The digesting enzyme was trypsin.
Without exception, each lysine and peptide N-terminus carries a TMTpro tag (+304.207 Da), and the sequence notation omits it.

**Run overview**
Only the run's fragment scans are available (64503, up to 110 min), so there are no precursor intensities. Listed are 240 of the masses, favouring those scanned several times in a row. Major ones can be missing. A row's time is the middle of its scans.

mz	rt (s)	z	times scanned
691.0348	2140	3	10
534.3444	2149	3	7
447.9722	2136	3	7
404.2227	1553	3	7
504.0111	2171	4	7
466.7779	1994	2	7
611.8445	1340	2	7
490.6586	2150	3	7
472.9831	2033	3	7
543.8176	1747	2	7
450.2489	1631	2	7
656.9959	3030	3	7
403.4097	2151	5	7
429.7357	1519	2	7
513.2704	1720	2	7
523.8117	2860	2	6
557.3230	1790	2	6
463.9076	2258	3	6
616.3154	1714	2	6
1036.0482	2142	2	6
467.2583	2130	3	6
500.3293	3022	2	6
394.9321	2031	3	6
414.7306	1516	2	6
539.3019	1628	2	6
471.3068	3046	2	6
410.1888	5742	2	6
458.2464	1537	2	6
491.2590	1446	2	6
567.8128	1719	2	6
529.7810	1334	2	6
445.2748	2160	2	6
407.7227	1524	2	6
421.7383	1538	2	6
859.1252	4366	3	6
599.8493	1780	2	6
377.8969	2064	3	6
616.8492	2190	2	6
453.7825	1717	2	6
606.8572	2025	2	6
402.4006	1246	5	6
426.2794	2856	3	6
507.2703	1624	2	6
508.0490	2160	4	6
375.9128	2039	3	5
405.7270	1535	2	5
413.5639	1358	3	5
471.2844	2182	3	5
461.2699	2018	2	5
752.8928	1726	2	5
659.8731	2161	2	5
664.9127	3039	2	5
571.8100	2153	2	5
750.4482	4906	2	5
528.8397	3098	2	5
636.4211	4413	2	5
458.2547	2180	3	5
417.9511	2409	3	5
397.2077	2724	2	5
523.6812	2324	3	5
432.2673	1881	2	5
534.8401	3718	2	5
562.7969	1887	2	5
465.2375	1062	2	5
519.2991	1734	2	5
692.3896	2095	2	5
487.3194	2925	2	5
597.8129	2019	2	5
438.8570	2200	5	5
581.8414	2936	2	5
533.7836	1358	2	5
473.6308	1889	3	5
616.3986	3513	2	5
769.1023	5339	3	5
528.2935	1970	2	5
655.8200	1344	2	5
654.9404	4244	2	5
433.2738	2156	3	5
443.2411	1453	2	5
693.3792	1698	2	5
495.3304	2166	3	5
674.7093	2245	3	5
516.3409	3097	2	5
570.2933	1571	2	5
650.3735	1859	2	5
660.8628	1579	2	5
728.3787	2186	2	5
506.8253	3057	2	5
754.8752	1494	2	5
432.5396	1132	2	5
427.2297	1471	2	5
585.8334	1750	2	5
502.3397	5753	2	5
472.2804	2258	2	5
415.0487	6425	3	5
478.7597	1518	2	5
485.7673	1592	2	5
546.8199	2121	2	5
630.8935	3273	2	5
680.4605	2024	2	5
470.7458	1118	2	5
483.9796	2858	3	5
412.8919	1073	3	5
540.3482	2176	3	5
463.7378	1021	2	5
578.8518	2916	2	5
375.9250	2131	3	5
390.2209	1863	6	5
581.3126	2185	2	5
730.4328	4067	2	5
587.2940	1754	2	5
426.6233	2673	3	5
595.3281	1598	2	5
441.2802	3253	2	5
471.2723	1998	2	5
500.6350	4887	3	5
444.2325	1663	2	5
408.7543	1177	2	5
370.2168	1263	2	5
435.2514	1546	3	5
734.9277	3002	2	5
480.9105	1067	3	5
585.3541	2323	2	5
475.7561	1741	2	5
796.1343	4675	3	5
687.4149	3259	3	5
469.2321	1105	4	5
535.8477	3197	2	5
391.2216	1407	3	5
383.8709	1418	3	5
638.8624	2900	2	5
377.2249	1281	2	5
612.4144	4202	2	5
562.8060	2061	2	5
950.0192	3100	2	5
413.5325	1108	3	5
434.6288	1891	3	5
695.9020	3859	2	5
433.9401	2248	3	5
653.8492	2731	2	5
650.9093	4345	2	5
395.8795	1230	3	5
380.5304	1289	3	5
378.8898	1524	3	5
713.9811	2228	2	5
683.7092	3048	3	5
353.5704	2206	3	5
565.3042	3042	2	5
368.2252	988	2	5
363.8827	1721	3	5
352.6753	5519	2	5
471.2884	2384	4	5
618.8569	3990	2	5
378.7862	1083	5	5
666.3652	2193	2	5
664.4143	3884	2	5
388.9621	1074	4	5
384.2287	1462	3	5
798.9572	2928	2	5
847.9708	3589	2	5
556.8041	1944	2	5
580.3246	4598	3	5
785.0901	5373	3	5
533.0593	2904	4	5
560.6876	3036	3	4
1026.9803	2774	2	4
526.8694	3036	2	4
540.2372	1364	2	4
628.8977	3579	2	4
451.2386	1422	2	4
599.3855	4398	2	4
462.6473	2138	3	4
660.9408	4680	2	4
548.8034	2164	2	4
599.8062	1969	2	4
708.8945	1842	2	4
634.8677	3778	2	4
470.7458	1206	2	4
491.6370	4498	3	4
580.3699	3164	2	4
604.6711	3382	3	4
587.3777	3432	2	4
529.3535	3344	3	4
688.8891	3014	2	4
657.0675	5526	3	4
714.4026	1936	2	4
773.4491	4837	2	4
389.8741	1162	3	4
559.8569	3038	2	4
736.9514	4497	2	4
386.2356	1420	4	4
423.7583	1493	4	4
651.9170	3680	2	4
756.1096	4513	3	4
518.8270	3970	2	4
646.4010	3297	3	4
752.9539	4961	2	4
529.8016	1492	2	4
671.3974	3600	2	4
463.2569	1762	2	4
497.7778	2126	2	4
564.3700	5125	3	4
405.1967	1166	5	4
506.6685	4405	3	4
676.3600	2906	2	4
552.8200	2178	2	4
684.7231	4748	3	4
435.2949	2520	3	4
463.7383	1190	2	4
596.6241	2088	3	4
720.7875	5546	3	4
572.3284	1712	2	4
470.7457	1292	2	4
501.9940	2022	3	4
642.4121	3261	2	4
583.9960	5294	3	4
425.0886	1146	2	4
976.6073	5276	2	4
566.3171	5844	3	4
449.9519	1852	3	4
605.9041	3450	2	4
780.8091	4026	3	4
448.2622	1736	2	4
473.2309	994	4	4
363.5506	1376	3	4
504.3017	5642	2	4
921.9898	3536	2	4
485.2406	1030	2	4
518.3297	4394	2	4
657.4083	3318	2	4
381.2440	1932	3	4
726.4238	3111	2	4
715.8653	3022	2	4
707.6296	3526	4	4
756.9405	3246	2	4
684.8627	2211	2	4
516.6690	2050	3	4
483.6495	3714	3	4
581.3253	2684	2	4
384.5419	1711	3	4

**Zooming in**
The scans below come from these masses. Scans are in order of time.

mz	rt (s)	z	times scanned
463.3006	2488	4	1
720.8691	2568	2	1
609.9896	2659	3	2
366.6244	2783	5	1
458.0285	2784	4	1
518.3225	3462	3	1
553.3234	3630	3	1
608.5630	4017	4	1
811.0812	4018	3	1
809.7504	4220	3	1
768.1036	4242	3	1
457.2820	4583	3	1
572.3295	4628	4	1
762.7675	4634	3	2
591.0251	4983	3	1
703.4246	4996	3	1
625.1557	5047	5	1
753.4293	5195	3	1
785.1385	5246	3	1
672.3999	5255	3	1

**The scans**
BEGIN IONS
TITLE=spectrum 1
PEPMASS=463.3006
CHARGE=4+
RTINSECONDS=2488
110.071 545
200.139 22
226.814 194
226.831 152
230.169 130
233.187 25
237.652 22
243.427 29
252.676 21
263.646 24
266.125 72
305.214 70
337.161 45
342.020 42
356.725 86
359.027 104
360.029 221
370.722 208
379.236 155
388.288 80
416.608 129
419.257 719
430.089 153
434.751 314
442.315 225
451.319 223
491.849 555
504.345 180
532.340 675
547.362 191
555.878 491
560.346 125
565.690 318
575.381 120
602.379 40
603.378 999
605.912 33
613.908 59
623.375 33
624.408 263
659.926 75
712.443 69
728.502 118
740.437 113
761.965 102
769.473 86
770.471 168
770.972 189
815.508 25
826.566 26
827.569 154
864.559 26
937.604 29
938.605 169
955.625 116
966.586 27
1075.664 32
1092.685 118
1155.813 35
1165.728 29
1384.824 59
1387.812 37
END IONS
Proposed sequence: NIAHQVKK
Posterior probability: 0.99
Competing matches: nothing close
Ions assigned: 110.071 = Imm-H; 266.125 = internal HQ; 305.214 = intact tag; 337.161 = internal AHQ; 370.722 = b4++; 416.608 = y5+++; 419.257 = b1; 434.751 = b5++; 442.315 = y2++; 451.319 = y1; 491.849 = y3++; 504.345 = a2; 532.340 = b2; 547.362 = y4-NH3++; 555.878 = y4++; 575.381 = a3; 603.378 = b3; 624.408 = y5++; 659.926 = y6++; 712.443 = a4; 740.437 = b4

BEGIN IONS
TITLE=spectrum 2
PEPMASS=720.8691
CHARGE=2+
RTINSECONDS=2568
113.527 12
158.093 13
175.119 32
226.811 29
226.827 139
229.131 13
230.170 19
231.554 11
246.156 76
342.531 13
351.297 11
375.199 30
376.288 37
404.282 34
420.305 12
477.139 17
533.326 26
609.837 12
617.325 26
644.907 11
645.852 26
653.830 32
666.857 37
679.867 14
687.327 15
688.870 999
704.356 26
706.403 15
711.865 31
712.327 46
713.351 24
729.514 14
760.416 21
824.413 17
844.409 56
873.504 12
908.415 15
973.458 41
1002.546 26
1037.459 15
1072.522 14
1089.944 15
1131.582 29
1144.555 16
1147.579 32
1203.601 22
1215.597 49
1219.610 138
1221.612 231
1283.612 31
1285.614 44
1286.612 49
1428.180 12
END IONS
Proposed sequence: VEGM[+15.9949]SLEEAR
Posterior probability: 0.90
Competing matches: nothing close
Ions assigned: 158.093 = y1-NH3; 175.119 = y1; 229.131 = y2-NH3; 246.156 = y2; 375.199 = y3; 376.288 = a1; 404.282 = b1; 533.326 = b2; 617.325 = y5; 687.327 = y6-NH3; 688.870 = parent-CH4SO++; 704.356 = y6; 711.865 = parent-H2O++; 760.416 = b5-CH4SO; 824.413 = b5; 873.504 = b6-CH4SO; 908.415 = y8; 973.458 = y9-CH4SO; 1002.546 = b7-CH4SO; 1037.459 = y9; 1131.582 = b8-CH4SO

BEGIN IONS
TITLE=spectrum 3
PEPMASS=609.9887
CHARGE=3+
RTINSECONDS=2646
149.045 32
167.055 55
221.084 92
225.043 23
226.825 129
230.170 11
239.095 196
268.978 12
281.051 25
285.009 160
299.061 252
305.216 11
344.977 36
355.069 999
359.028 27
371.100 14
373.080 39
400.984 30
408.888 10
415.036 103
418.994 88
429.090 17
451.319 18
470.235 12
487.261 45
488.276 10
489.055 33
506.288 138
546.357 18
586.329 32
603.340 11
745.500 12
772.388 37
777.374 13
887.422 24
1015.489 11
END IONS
Proposed sequence: SNPPLQDGEVPTNR
Posterior probability: 0.90
Competing matches: nothing close
Ions assigned: 305.216 = intact tag; 470.235 = y4-NH3; 487.261 = y4; 488.276 = b2-H2O; 506.288 = b2; 586.329 = y5; 603.340 = b3; 772.388 = y7; 887.422 = y8; 1015.489 = y9

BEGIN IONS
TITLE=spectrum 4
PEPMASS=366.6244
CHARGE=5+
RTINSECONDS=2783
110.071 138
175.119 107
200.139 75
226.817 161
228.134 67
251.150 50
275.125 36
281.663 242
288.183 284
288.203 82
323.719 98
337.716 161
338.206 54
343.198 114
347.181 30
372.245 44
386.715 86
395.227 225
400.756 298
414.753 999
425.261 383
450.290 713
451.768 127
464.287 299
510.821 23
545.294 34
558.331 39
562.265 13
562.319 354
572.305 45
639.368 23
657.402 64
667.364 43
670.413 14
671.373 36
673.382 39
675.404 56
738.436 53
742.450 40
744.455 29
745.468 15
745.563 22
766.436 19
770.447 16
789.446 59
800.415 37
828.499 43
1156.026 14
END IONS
Proposed sequence: NRVPGVINIHHLR
Posterior probability: 0.99
Competing matches: nothing close
Ions assigned: 110.071 = Imm-H; 175.119 = y1; 200.139 = internal IN-CO; 228.134 = internal IN; 251.150 = internal IH; 275.125 = internal HH; 281.663 = y4++; 288.183 = b2++; 288.203 = y2; 337.716 = b3++; 338.206 = y5++; 386.715 = y6-NH3++; 395.227 = y6++; 414.753 = b5++; 425.261 = y3; 451.768 = y7++; 464.287 = b6++; 545.294 = y4-NH3; 558.331 = b2-NH3; 562.319 = y4; 657.402 = b3-NH3; 675.404 = y5; 789.446 = y6; 828.499 = b5

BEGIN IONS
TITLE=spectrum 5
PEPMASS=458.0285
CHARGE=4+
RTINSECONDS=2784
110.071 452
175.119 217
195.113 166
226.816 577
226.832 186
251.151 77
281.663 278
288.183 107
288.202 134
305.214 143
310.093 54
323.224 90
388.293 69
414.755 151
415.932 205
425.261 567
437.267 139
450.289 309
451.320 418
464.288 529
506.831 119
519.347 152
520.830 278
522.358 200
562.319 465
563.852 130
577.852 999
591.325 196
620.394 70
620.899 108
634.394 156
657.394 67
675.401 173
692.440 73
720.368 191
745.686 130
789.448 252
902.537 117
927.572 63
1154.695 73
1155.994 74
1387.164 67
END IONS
Same neutral mass as scan 4, in a different charge state and at about the same time. Recurring here: scan 4's b6++, y1, y2, y3, y4, y4++, y5 and y6.
Proposed sequence: NRVPGVINIHHLR
Posterior probability: 0.99
Competing matches: nothing close
Ions assigned: 110.071 = Imm-H; 175.119 = y1; 251.151 = internal IH; 281.663 = y4++; 288.183 = b2++; 288.202 = y2; 305.214 = intact tag; 414.755 = b5++; 425.261 = y3; 464.288 = b6++; 520.830 = b7++; 562.319 = y4; 577.852 = b8++; 634.394 = b9++; 657.394 = b3-NH3; 675.401 = y5; 789.448 = y6; 902.537 = y7; 927.572 = b6; 1154.695 = b8

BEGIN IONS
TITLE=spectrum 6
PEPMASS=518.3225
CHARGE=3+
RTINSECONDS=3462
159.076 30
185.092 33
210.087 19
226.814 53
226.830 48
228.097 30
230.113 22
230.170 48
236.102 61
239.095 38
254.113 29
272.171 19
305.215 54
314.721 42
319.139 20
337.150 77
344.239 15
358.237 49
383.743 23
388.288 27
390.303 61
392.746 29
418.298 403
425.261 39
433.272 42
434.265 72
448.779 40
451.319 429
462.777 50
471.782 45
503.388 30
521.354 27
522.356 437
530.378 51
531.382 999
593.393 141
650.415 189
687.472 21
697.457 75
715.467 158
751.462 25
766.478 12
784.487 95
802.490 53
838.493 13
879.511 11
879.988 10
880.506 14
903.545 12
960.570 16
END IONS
Proposed sequence: IIPSSTGAAK
Posterior probability: 0.99
Competing matches: nothing close
Ions assigned: 159.076 = internal TG; 185.092 = internal PS; 230.113 = internal TGA; 305.215 = intact tag; 390.303 = a1; 418.298 = b1; 451.319 = y1; 503.388 = a2; 522.356 = y2; 531.382 = b2; 593.393 = y3; 650.415 = y4; 687.472 = a4; 697.457 = b4-H2O; 715.467 = b4; 751.462 = y5; 784.487 = b5-H2O; 838.493 = y6; 903.545 = b6; 960.570 = b7

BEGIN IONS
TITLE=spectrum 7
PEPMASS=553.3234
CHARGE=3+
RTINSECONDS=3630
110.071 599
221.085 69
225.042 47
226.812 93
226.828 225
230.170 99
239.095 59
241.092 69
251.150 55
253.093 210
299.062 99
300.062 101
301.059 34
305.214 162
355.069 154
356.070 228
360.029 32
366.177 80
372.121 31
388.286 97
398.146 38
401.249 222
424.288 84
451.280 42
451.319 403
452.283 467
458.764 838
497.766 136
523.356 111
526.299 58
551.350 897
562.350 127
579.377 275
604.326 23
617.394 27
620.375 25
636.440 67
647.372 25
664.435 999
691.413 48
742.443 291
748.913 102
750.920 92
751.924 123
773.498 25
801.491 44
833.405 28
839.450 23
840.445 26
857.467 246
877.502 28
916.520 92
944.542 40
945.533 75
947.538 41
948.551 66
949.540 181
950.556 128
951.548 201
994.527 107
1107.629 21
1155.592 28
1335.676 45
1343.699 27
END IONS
Proposed sequence: FVLHDYQK
Posterior probability: 0.99
Competing matches: nothing close
Ions assigned: 110.071 = Imm-H; 251.150 = internal LH; 253.093 = internal HD; 305.214 = intact tag; 366.177 = internal LHD; 401.249 = b4++; 424.288 = a1; 451.319 = y1; 452.283 = b1; 458.764 = b5++; 497.766 = y5++; 523.356 = a2; 551.350 = b2; 562.350 = y2-NH3; 579.377 = y2; 604.326 = b7++; 636.440 = a3; 664.435 = b3; 742.443 = y3; 773.498 = a4; 801.491 = b4; 839.450 = y4-H2O; 840.445 = y4-NH3; 857.467 = y4; 916.520 = b5; 994.527 = y5

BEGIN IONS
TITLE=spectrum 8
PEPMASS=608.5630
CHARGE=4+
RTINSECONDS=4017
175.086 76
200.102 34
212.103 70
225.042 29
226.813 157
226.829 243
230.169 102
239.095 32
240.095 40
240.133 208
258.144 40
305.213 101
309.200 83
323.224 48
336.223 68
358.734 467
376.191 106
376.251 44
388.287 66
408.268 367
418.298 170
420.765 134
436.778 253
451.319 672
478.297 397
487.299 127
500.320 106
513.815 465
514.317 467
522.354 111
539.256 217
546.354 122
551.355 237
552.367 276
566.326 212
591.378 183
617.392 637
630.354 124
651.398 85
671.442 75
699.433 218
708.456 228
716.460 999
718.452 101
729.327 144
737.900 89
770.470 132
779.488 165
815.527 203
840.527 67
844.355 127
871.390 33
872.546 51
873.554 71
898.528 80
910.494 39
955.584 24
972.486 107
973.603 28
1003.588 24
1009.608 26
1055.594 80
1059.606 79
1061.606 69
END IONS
Proposed sequence: LLATHYQQTNLDW[+3.9949]YNSR
Posterior probability: 0.40
Competing matches: nothing close
Ions assigned: 305.213 = intact tag; 376.191 = y3; 418.298 = b1; 420.765 = b5++; 539.256 = y4; 566.326 = b7++; 630.354 = b8++; 729.327 = y5; 737.900 = b10++; 840.527 = b5; 844.355 = y6; 1003.588 = b6

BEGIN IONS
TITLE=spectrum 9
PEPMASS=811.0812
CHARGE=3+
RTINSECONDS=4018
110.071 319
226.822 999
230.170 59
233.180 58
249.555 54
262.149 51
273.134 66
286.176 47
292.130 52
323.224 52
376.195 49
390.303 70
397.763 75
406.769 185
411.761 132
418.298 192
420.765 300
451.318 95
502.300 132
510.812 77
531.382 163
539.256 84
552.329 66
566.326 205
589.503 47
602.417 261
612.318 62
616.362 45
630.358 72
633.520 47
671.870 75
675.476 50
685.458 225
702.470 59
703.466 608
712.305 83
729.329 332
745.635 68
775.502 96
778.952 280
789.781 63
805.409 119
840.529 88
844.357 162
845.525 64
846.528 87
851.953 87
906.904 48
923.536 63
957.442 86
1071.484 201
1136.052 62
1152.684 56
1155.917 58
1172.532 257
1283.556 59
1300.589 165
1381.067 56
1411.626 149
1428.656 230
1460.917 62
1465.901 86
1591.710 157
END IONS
Proposed sequence: LLATHYQQTNLDW[+3.9949]YNSR
Posterior probability: 0.90
Competing matches: nothing close
Ions assigned: 110.071 = Imm-H; 262.149 = y2; 286.176 = internal LAT; 292.130 = internal YQ; 376.195 = y3; 390.303 = a1; 411.761 = b5-H2O++; 418.298 = b1; 420.765 = b5++; 502.300 = b6++; 531.382 = b2; 539.256 = y4; 566.326 = b7++; 602.417 = b3; 630.358 = b8++; 671.870 = b9-H2O++; 675.476 = a4; 685.458 = b4-H2O; 703.466 = b4; 712.305 = y5-NH3; 729.329 = y5; 805.409 = parent-NH3+++; 840.529 = b5; 844.357 = y6; 851.953 = b12++; 906.904 = y14-NH3++; 957.442 = y7; 1071.484 = y8; 1172.532 = y9; 1283.556 = y10-NH3; 1300.589 = y10; 1411.626 = y11-NH3; 1428.656 = y11; 1591.710 = y12

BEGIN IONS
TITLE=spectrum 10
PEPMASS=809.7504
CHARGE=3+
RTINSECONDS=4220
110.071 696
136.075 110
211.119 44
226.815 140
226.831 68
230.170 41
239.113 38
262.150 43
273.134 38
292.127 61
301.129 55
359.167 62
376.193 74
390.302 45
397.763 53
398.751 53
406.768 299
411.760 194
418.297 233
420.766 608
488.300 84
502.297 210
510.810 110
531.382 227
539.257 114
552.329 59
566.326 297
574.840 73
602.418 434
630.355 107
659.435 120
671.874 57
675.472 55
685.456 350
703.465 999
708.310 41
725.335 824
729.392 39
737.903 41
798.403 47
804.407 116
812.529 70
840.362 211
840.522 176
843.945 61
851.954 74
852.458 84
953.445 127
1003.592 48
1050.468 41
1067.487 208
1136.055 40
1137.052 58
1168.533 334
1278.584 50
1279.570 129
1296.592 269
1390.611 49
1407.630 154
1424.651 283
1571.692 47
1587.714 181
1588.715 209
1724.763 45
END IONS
Against scan 9, the neutral mass is about 3.99 Da lighter. The peaks in common include scan 9's b5++, b6++, b7++, b8++, b12++, y2, y3 and y4. Shifted by that mass: scan 9's y5 to 725.335, y6 to 840.362, y7 to 953.445, y8 to 1067.487, y9 to 1168.533.
Proposed sequence: LLATHYQQTNLDWYNSR
Posterior probability: 0.99
Competing matches: nothing close
Ions assigned: 110.071 = Imm-H; 136.075 = Imm-Y; 211.119 = internal TH-CO; 239.113 = internal TH; 262.150 = y2; 273.134 = internal HY-CO; 292.127 = internal YQ; 301.129 = internal HY; 359.167 = y3-NH3; 376.193 = y3; 390.302 = a1; 411.760 = b5-H2O++; 418.297 = b1; 420.766 = b5++; 502.297 = b6++; 531.382 = b2; 539.257 = y4; 566.326 = b7++; 602.418 = b3; 630.355 = b8++; 671.874 = b9-H2O++; 675.472 = a4; 685.456 = b4-H2O; 703.465 = b4; 708.310 = y5-NH3; 725.335 = y5; 729.392 = b10-NH3++; 737.903 = b10++; 812.529 = a5; 840.362 = y6; 840.522 = b5; 851.954 = b12++; 852.458 = b12++ 13C; 953.445 = y7; 1003.592 = b6; 1050.468 = y8-NH3; 1067.487 = y8; 1168.533 = y9; 1278.584 = y10-H2O; 1279.570 = y10-NH3; 1296.592 = y10; 1407.630 = y11-NH3; 1424.651 = y11; 1587.714 = y12; 1588.715 = y12 13C; 1724.763 = y13

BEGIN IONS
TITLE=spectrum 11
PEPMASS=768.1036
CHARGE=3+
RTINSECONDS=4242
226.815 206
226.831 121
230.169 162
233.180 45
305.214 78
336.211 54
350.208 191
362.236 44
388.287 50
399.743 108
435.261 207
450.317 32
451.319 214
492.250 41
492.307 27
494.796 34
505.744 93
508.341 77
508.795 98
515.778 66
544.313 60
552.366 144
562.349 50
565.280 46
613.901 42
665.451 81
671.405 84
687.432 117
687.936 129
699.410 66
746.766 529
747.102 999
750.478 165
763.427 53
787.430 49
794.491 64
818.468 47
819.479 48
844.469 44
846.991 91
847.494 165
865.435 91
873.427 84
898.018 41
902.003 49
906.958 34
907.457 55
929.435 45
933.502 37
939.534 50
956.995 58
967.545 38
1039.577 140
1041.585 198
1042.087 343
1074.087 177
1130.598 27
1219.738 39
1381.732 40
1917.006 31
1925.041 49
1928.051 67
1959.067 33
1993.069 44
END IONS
Proposed sequence: GM[+15.9949]TGFDFKEITK
Posterior probability: 0.90
Competing matches: nothing close
Ions assigned: 305.214 = intact tag; 362.236 = b1; 451.319 = y1; 552.366 = y2; 613.901 = y5++; 665.451 = y3; 687.432 = y6++; 687.936 = y6++ 13C; 746.766 = parent-CH4SO+++; 747.102 = parent-CH4SO+++ 13C; 794.491 = y4; 846.991 = y9++; 847.494 = y9++ 13C; 865.435 = b6-CH4SO; 929.435 = b6

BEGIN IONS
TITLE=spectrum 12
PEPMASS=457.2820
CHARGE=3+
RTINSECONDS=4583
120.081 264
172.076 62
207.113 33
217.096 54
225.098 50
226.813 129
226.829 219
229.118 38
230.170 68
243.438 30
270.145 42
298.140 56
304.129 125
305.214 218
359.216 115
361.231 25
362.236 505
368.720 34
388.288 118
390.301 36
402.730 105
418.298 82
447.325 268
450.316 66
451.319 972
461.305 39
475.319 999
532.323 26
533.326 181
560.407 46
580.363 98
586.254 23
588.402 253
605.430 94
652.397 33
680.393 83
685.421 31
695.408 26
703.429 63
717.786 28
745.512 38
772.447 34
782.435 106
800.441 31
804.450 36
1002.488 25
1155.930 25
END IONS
Proposed sequence: unknown

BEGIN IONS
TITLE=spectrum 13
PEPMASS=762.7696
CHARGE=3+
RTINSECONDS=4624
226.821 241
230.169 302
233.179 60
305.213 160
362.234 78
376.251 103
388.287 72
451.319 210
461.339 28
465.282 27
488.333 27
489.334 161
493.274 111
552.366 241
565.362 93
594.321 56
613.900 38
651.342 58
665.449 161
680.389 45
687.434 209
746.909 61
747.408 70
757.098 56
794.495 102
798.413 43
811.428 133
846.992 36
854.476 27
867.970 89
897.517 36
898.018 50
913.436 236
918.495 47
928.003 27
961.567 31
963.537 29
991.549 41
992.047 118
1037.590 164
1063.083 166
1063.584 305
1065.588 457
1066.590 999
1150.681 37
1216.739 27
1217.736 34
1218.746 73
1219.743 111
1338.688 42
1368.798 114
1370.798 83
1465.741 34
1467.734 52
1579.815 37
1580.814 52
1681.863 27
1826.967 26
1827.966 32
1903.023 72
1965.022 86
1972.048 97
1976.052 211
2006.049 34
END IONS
Compared with scan 11, this peptide measures about 16.00 Da lighter. Shared peaks include that scan's b1, y1, y2, y3, y4, y5++, y6++ and y9++. Shifted by that mass: scan 11's b6 to 913.436.
Proposed sequence: GMTGFDFKEITK
Posterior probability: 0.99
Competing matches: nothing close
Ions assigned: 305.213 = intact tag; 362.234 = b1; 451.319 = y1; 465.282 = a2; 493.274 = b2; 552.366 = y2; 594.321 = b3; 613.900 = y5++; 651.342 = b4; 665.449 = y3; 687.434 = y6++; 746.909 = b8++; 747.408 = b8++ 13C; 757.098 = parent-NH3+++; 794.495 = y4; 798.413 = b5; 811.428 = b9++; 846.992 = y9++; 867.970 = b10++; 897.517 = y10++; 898.018 = y10++ 13C; 913.436 = b6; 918.495 = b11++

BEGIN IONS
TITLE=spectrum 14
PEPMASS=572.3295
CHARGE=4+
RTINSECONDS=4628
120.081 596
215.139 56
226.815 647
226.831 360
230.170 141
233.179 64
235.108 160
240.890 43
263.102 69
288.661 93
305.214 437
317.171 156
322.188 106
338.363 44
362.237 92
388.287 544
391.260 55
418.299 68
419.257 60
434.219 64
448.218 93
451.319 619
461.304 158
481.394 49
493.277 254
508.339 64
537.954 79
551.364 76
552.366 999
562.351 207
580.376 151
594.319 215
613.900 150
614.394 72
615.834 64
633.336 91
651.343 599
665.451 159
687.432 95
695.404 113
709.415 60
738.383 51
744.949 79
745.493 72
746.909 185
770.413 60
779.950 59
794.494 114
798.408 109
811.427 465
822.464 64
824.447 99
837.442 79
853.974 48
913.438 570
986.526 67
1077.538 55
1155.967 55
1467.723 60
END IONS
Same neutral mass as scan 13, in a different charge state and at about the same time. The peaks in common include scan 13's b8++, b9++, y1, y2, y3, y4, y5++ and y6++.
Proposed sequence: GMTGFDFKEITK
Posterior probability: 0.99
Competing matches: nothing close
Ions assigned: 120.081 = Imm-F; 215.139 = internal IT; 235.108 = internal FD-CO; 263.102 = internal FD; 305.214 = intact tag; 362.237 = b1; 451.319 = y1; 493.277 = b2; 552.366 = y2; 562.351 = internal KE; 580.376 = internal FK; 594.319 = b3; 613.900 = y5++; 633.336 = b4-H2O; 651.343 = b4; 665.451 = y3; 687.432 = y6++; 695.404 = internal DFK; 709.415 = internal FKE; 744.949 = y7++; 746.909 = b8++; 770.413 = a5; 794.494 = y4; 798.408 = b5; 811.427 = b9++; 824.447 = internal DFKE; 913.438 = b6

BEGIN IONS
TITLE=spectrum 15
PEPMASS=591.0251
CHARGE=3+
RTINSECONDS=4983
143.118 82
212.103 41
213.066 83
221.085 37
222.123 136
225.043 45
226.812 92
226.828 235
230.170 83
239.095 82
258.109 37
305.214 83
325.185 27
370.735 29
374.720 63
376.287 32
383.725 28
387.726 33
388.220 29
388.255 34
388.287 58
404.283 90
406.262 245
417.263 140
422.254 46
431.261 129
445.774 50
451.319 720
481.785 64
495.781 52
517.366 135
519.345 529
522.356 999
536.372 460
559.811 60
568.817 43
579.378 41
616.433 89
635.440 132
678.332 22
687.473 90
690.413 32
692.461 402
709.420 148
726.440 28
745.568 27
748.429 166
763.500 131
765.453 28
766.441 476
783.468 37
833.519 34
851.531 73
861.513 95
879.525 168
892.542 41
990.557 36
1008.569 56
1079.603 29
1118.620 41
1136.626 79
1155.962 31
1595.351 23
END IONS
Proposed sequence: TIW[+3.9949]GIEAGLAK
Posterior probability: 0.90
Competing matches: nothing close
Ions assigned: 258.109 = internal EAG; 305.214 = intact tag; 406.262 = b1; 451.319 = y1; 519.345 = b2; 522.356 = y2; 635.440 = y3; 692.461 = y4; 709.420 = b3; 748.429 = b4-H2O; 763.500 = y5; 766.441 = b4; 851.531 = a5; 861.513 = b5-H2O; 879.525 = b5; 892.542 = y6; 990.557 = b6-H2O; 1008.569 = b6; 1079.603 = b7; 1118.620 = b8-H2O; 1136.626 = b8

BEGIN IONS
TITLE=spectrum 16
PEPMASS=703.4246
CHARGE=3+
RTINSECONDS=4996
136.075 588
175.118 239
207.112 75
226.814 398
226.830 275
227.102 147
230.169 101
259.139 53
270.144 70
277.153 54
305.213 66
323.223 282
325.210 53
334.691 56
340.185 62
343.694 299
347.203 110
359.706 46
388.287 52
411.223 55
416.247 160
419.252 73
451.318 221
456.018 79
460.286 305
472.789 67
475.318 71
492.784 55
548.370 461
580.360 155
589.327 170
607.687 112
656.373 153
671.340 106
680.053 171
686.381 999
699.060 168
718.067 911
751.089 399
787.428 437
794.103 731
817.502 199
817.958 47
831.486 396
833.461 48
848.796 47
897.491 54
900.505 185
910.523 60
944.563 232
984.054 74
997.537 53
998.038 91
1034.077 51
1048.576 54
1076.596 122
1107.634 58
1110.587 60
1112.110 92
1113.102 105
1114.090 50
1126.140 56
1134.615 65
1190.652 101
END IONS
Proposed sequence: EINGIIYALPATPK
Posterior probability: 0.99
Competing matches: nothing close
Ions assigned: 136.075 = Imm-Y; 305.213 = intact tag; 325.210 = y3++; 451.318 = y1; 548.370 = y2; 817.502 = y5; 831.486 = b5; 944.563 = b6; 1107.634 = b7

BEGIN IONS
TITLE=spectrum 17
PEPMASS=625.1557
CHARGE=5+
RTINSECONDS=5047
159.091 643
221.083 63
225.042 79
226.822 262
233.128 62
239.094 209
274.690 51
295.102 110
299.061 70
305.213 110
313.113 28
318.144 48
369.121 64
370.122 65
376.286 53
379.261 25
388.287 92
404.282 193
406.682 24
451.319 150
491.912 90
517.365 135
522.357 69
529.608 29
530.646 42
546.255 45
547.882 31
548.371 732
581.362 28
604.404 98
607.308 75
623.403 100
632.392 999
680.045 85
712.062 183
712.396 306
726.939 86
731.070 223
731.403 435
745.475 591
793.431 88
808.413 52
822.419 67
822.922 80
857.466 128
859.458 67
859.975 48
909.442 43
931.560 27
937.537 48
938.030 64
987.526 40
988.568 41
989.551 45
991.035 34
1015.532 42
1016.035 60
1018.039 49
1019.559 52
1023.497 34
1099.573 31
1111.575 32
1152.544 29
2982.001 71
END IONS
Proposed sequence: VLDIWGPYGLDHEDNKLPK
Posterior probability: 0.99
Competing matches: nothing close
Ions assigned: 159.091 = Imm-W; 274.690 = y2++; 305.213 = intact tag; 318.144 = internal GPY; 376.286 = a1; 404.282 = b1; 451.319 = y1; 517.365 = b2; 546.255 = internal PYGLD; 548.371 = y2; 604.404 = y5++; 632.392 = b3; 712.062 = y13+++; 712.396 = y13+++ 13C; 731.070 = y14+++; 731.403 = y14+++ 13C; 745.475 = b4; 931.560 = b5; 937.537 = y11++; 988.568 = b6

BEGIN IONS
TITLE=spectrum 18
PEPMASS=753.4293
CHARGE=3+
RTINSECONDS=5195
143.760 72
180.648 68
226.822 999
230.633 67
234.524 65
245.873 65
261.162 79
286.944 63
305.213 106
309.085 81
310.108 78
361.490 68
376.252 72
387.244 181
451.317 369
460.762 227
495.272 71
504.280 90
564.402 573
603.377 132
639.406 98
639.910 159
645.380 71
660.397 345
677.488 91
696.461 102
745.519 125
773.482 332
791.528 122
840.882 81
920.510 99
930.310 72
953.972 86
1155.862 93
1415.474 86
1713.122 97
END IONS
Proposed sequence: AVGAGIM[+15.9949]SMSLENILK
Posterior probability: 0.99
Competing matches: nothing close
Ions assigned: 305.213 = intact tag; 376.252 = b1; 451.317 = y1; 564.402 = y2; 603.377 = b4; 660.397 = b5; 677.488 = y3; 773.482 = b6; 791.528 = y4; 920.510 = b7

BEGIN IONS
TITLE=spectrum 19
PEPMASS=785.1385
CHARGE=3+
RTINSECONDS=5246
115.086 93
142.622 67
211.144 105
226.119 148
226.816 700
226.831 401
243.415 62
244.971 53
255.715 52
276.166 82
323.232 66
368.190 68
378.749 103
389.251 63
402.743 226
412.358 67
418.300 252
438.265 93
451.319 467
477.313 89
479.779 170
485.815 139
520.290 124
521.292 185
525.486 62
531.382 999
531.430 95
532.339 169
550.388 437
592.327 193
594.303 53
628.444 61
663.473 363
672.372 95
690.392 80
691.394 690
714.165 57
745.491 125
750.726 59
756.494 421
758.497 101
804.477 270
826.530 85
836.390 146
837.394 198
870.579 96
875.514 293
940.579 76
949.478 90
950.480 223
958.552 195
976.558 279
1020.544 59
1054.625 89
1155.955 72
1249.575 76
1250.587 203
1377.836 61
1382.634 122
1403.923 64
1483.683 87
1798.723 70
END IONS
Proposed sequence: TDAVIATPLLNNYLVK
Posterior probability: 0.99
Competing matches: nothing close
Ions assigned: 451.319 = y1; 521.292 = b2; 550.388 = y2; 592.327 = b3; 663.473 = y3; 691.394 = b4; 804.477 = b5; 826.530 = y4; 875.514 = b6; 940.579 = y5; 958.552 = b7-H2O; 976.558 = b7; 1054.625 = y6; 1377.836 = y9
Likely co-fragmented peptide: LLPQITMGNELSNDMLTR, 3+, precursor 784.09. Ions: 276.166 = y2; 389.251 = y3; 520.290 = y4; 531.382 = b2; 756.494 = b4; 836.390 = y7; 949.478 = y8; 1249.575 = y11

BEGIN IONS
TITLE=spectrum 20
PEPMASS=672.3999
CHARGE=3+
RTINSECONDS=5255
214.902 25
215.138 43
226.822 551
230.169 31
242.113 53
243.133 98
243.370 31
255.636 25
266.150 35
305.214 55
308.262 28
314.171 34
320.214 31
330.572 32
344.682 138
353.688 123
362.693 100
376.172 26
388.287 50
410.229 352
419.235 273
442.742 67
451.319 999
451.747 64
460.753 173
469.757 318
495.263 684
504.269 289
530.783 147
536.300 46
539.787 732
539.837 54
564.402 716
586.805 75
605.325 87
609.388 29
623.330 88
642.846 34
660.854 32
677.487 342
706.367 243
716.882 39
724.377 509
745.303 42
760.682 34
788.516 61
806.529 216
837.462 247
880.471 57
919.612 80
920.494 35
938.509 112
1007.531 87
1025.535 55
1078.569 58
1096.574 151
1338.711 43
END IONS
Proposed sequence: GSSSTLTSALELLK
Posterior probability: 0.99
Competing matches: nothing close
Ions assigned: 215.138 = internal TL; 243.133 = internal LE; 305.214 = intact tag; 314.171 = internal ALE; 451.319 = y1; 536.300 = b3; 564.402 = y2; 605.325 = b4-H2O; 623.330 = b4; 677.487 = y3; 706.367 = b5-H2O; 724.377 = b5; 788.516 = y4-H2O; 806.529 = y4; 837.462 = b6; 919.612 = y5; 920.494 = b7-H2O; 938.509 = b7; 1007.531 = b8-H2O; 1025.535 = b8; 1078.569 = b9-H2O; 1096.574 = b9; 1338.711 = b11

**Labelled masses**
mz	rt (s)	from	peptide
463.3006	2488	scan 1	NIAHQVKK
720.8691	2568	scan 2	VEGM[+15.9949]SLEEAR
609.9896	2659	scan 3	SNPPLQDGEVPTNR
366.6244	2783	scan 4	NRVPGVINIHHLR
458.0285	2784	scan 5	NRVPGVINIHHLR
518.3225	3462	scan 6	IIPSSTGAAK
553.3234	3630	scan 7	FVLHDYQK
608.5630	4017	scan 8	LLATHYQQTNLDW[+3.9949]YNSR (only a guess)
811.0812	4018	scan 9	LLATHYQQTNLDW[+3.9949]YNSR
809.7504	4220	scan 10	LLATHYQQTNLDWYNSR
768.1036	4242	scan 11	GM[+15.9949]TGFDFKEITK
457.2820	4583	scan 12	not assigned
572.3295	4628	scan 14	GMTGFDFKEITK
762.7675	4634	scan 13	GMTGFDFKEITK
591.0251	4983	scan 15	TIW[+3.9949]GIEAGLAK
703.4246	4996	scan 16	EINGIIYALPATPK
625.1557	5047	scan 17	VLDIWGPYGLDHEDNKLPK
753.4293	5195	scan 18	AVGAGIM[+15.9949]SMSLENILK
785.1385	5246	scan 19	TDAVIATPLLNNYLVK
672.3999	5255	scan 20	GSSSTLTSALELLK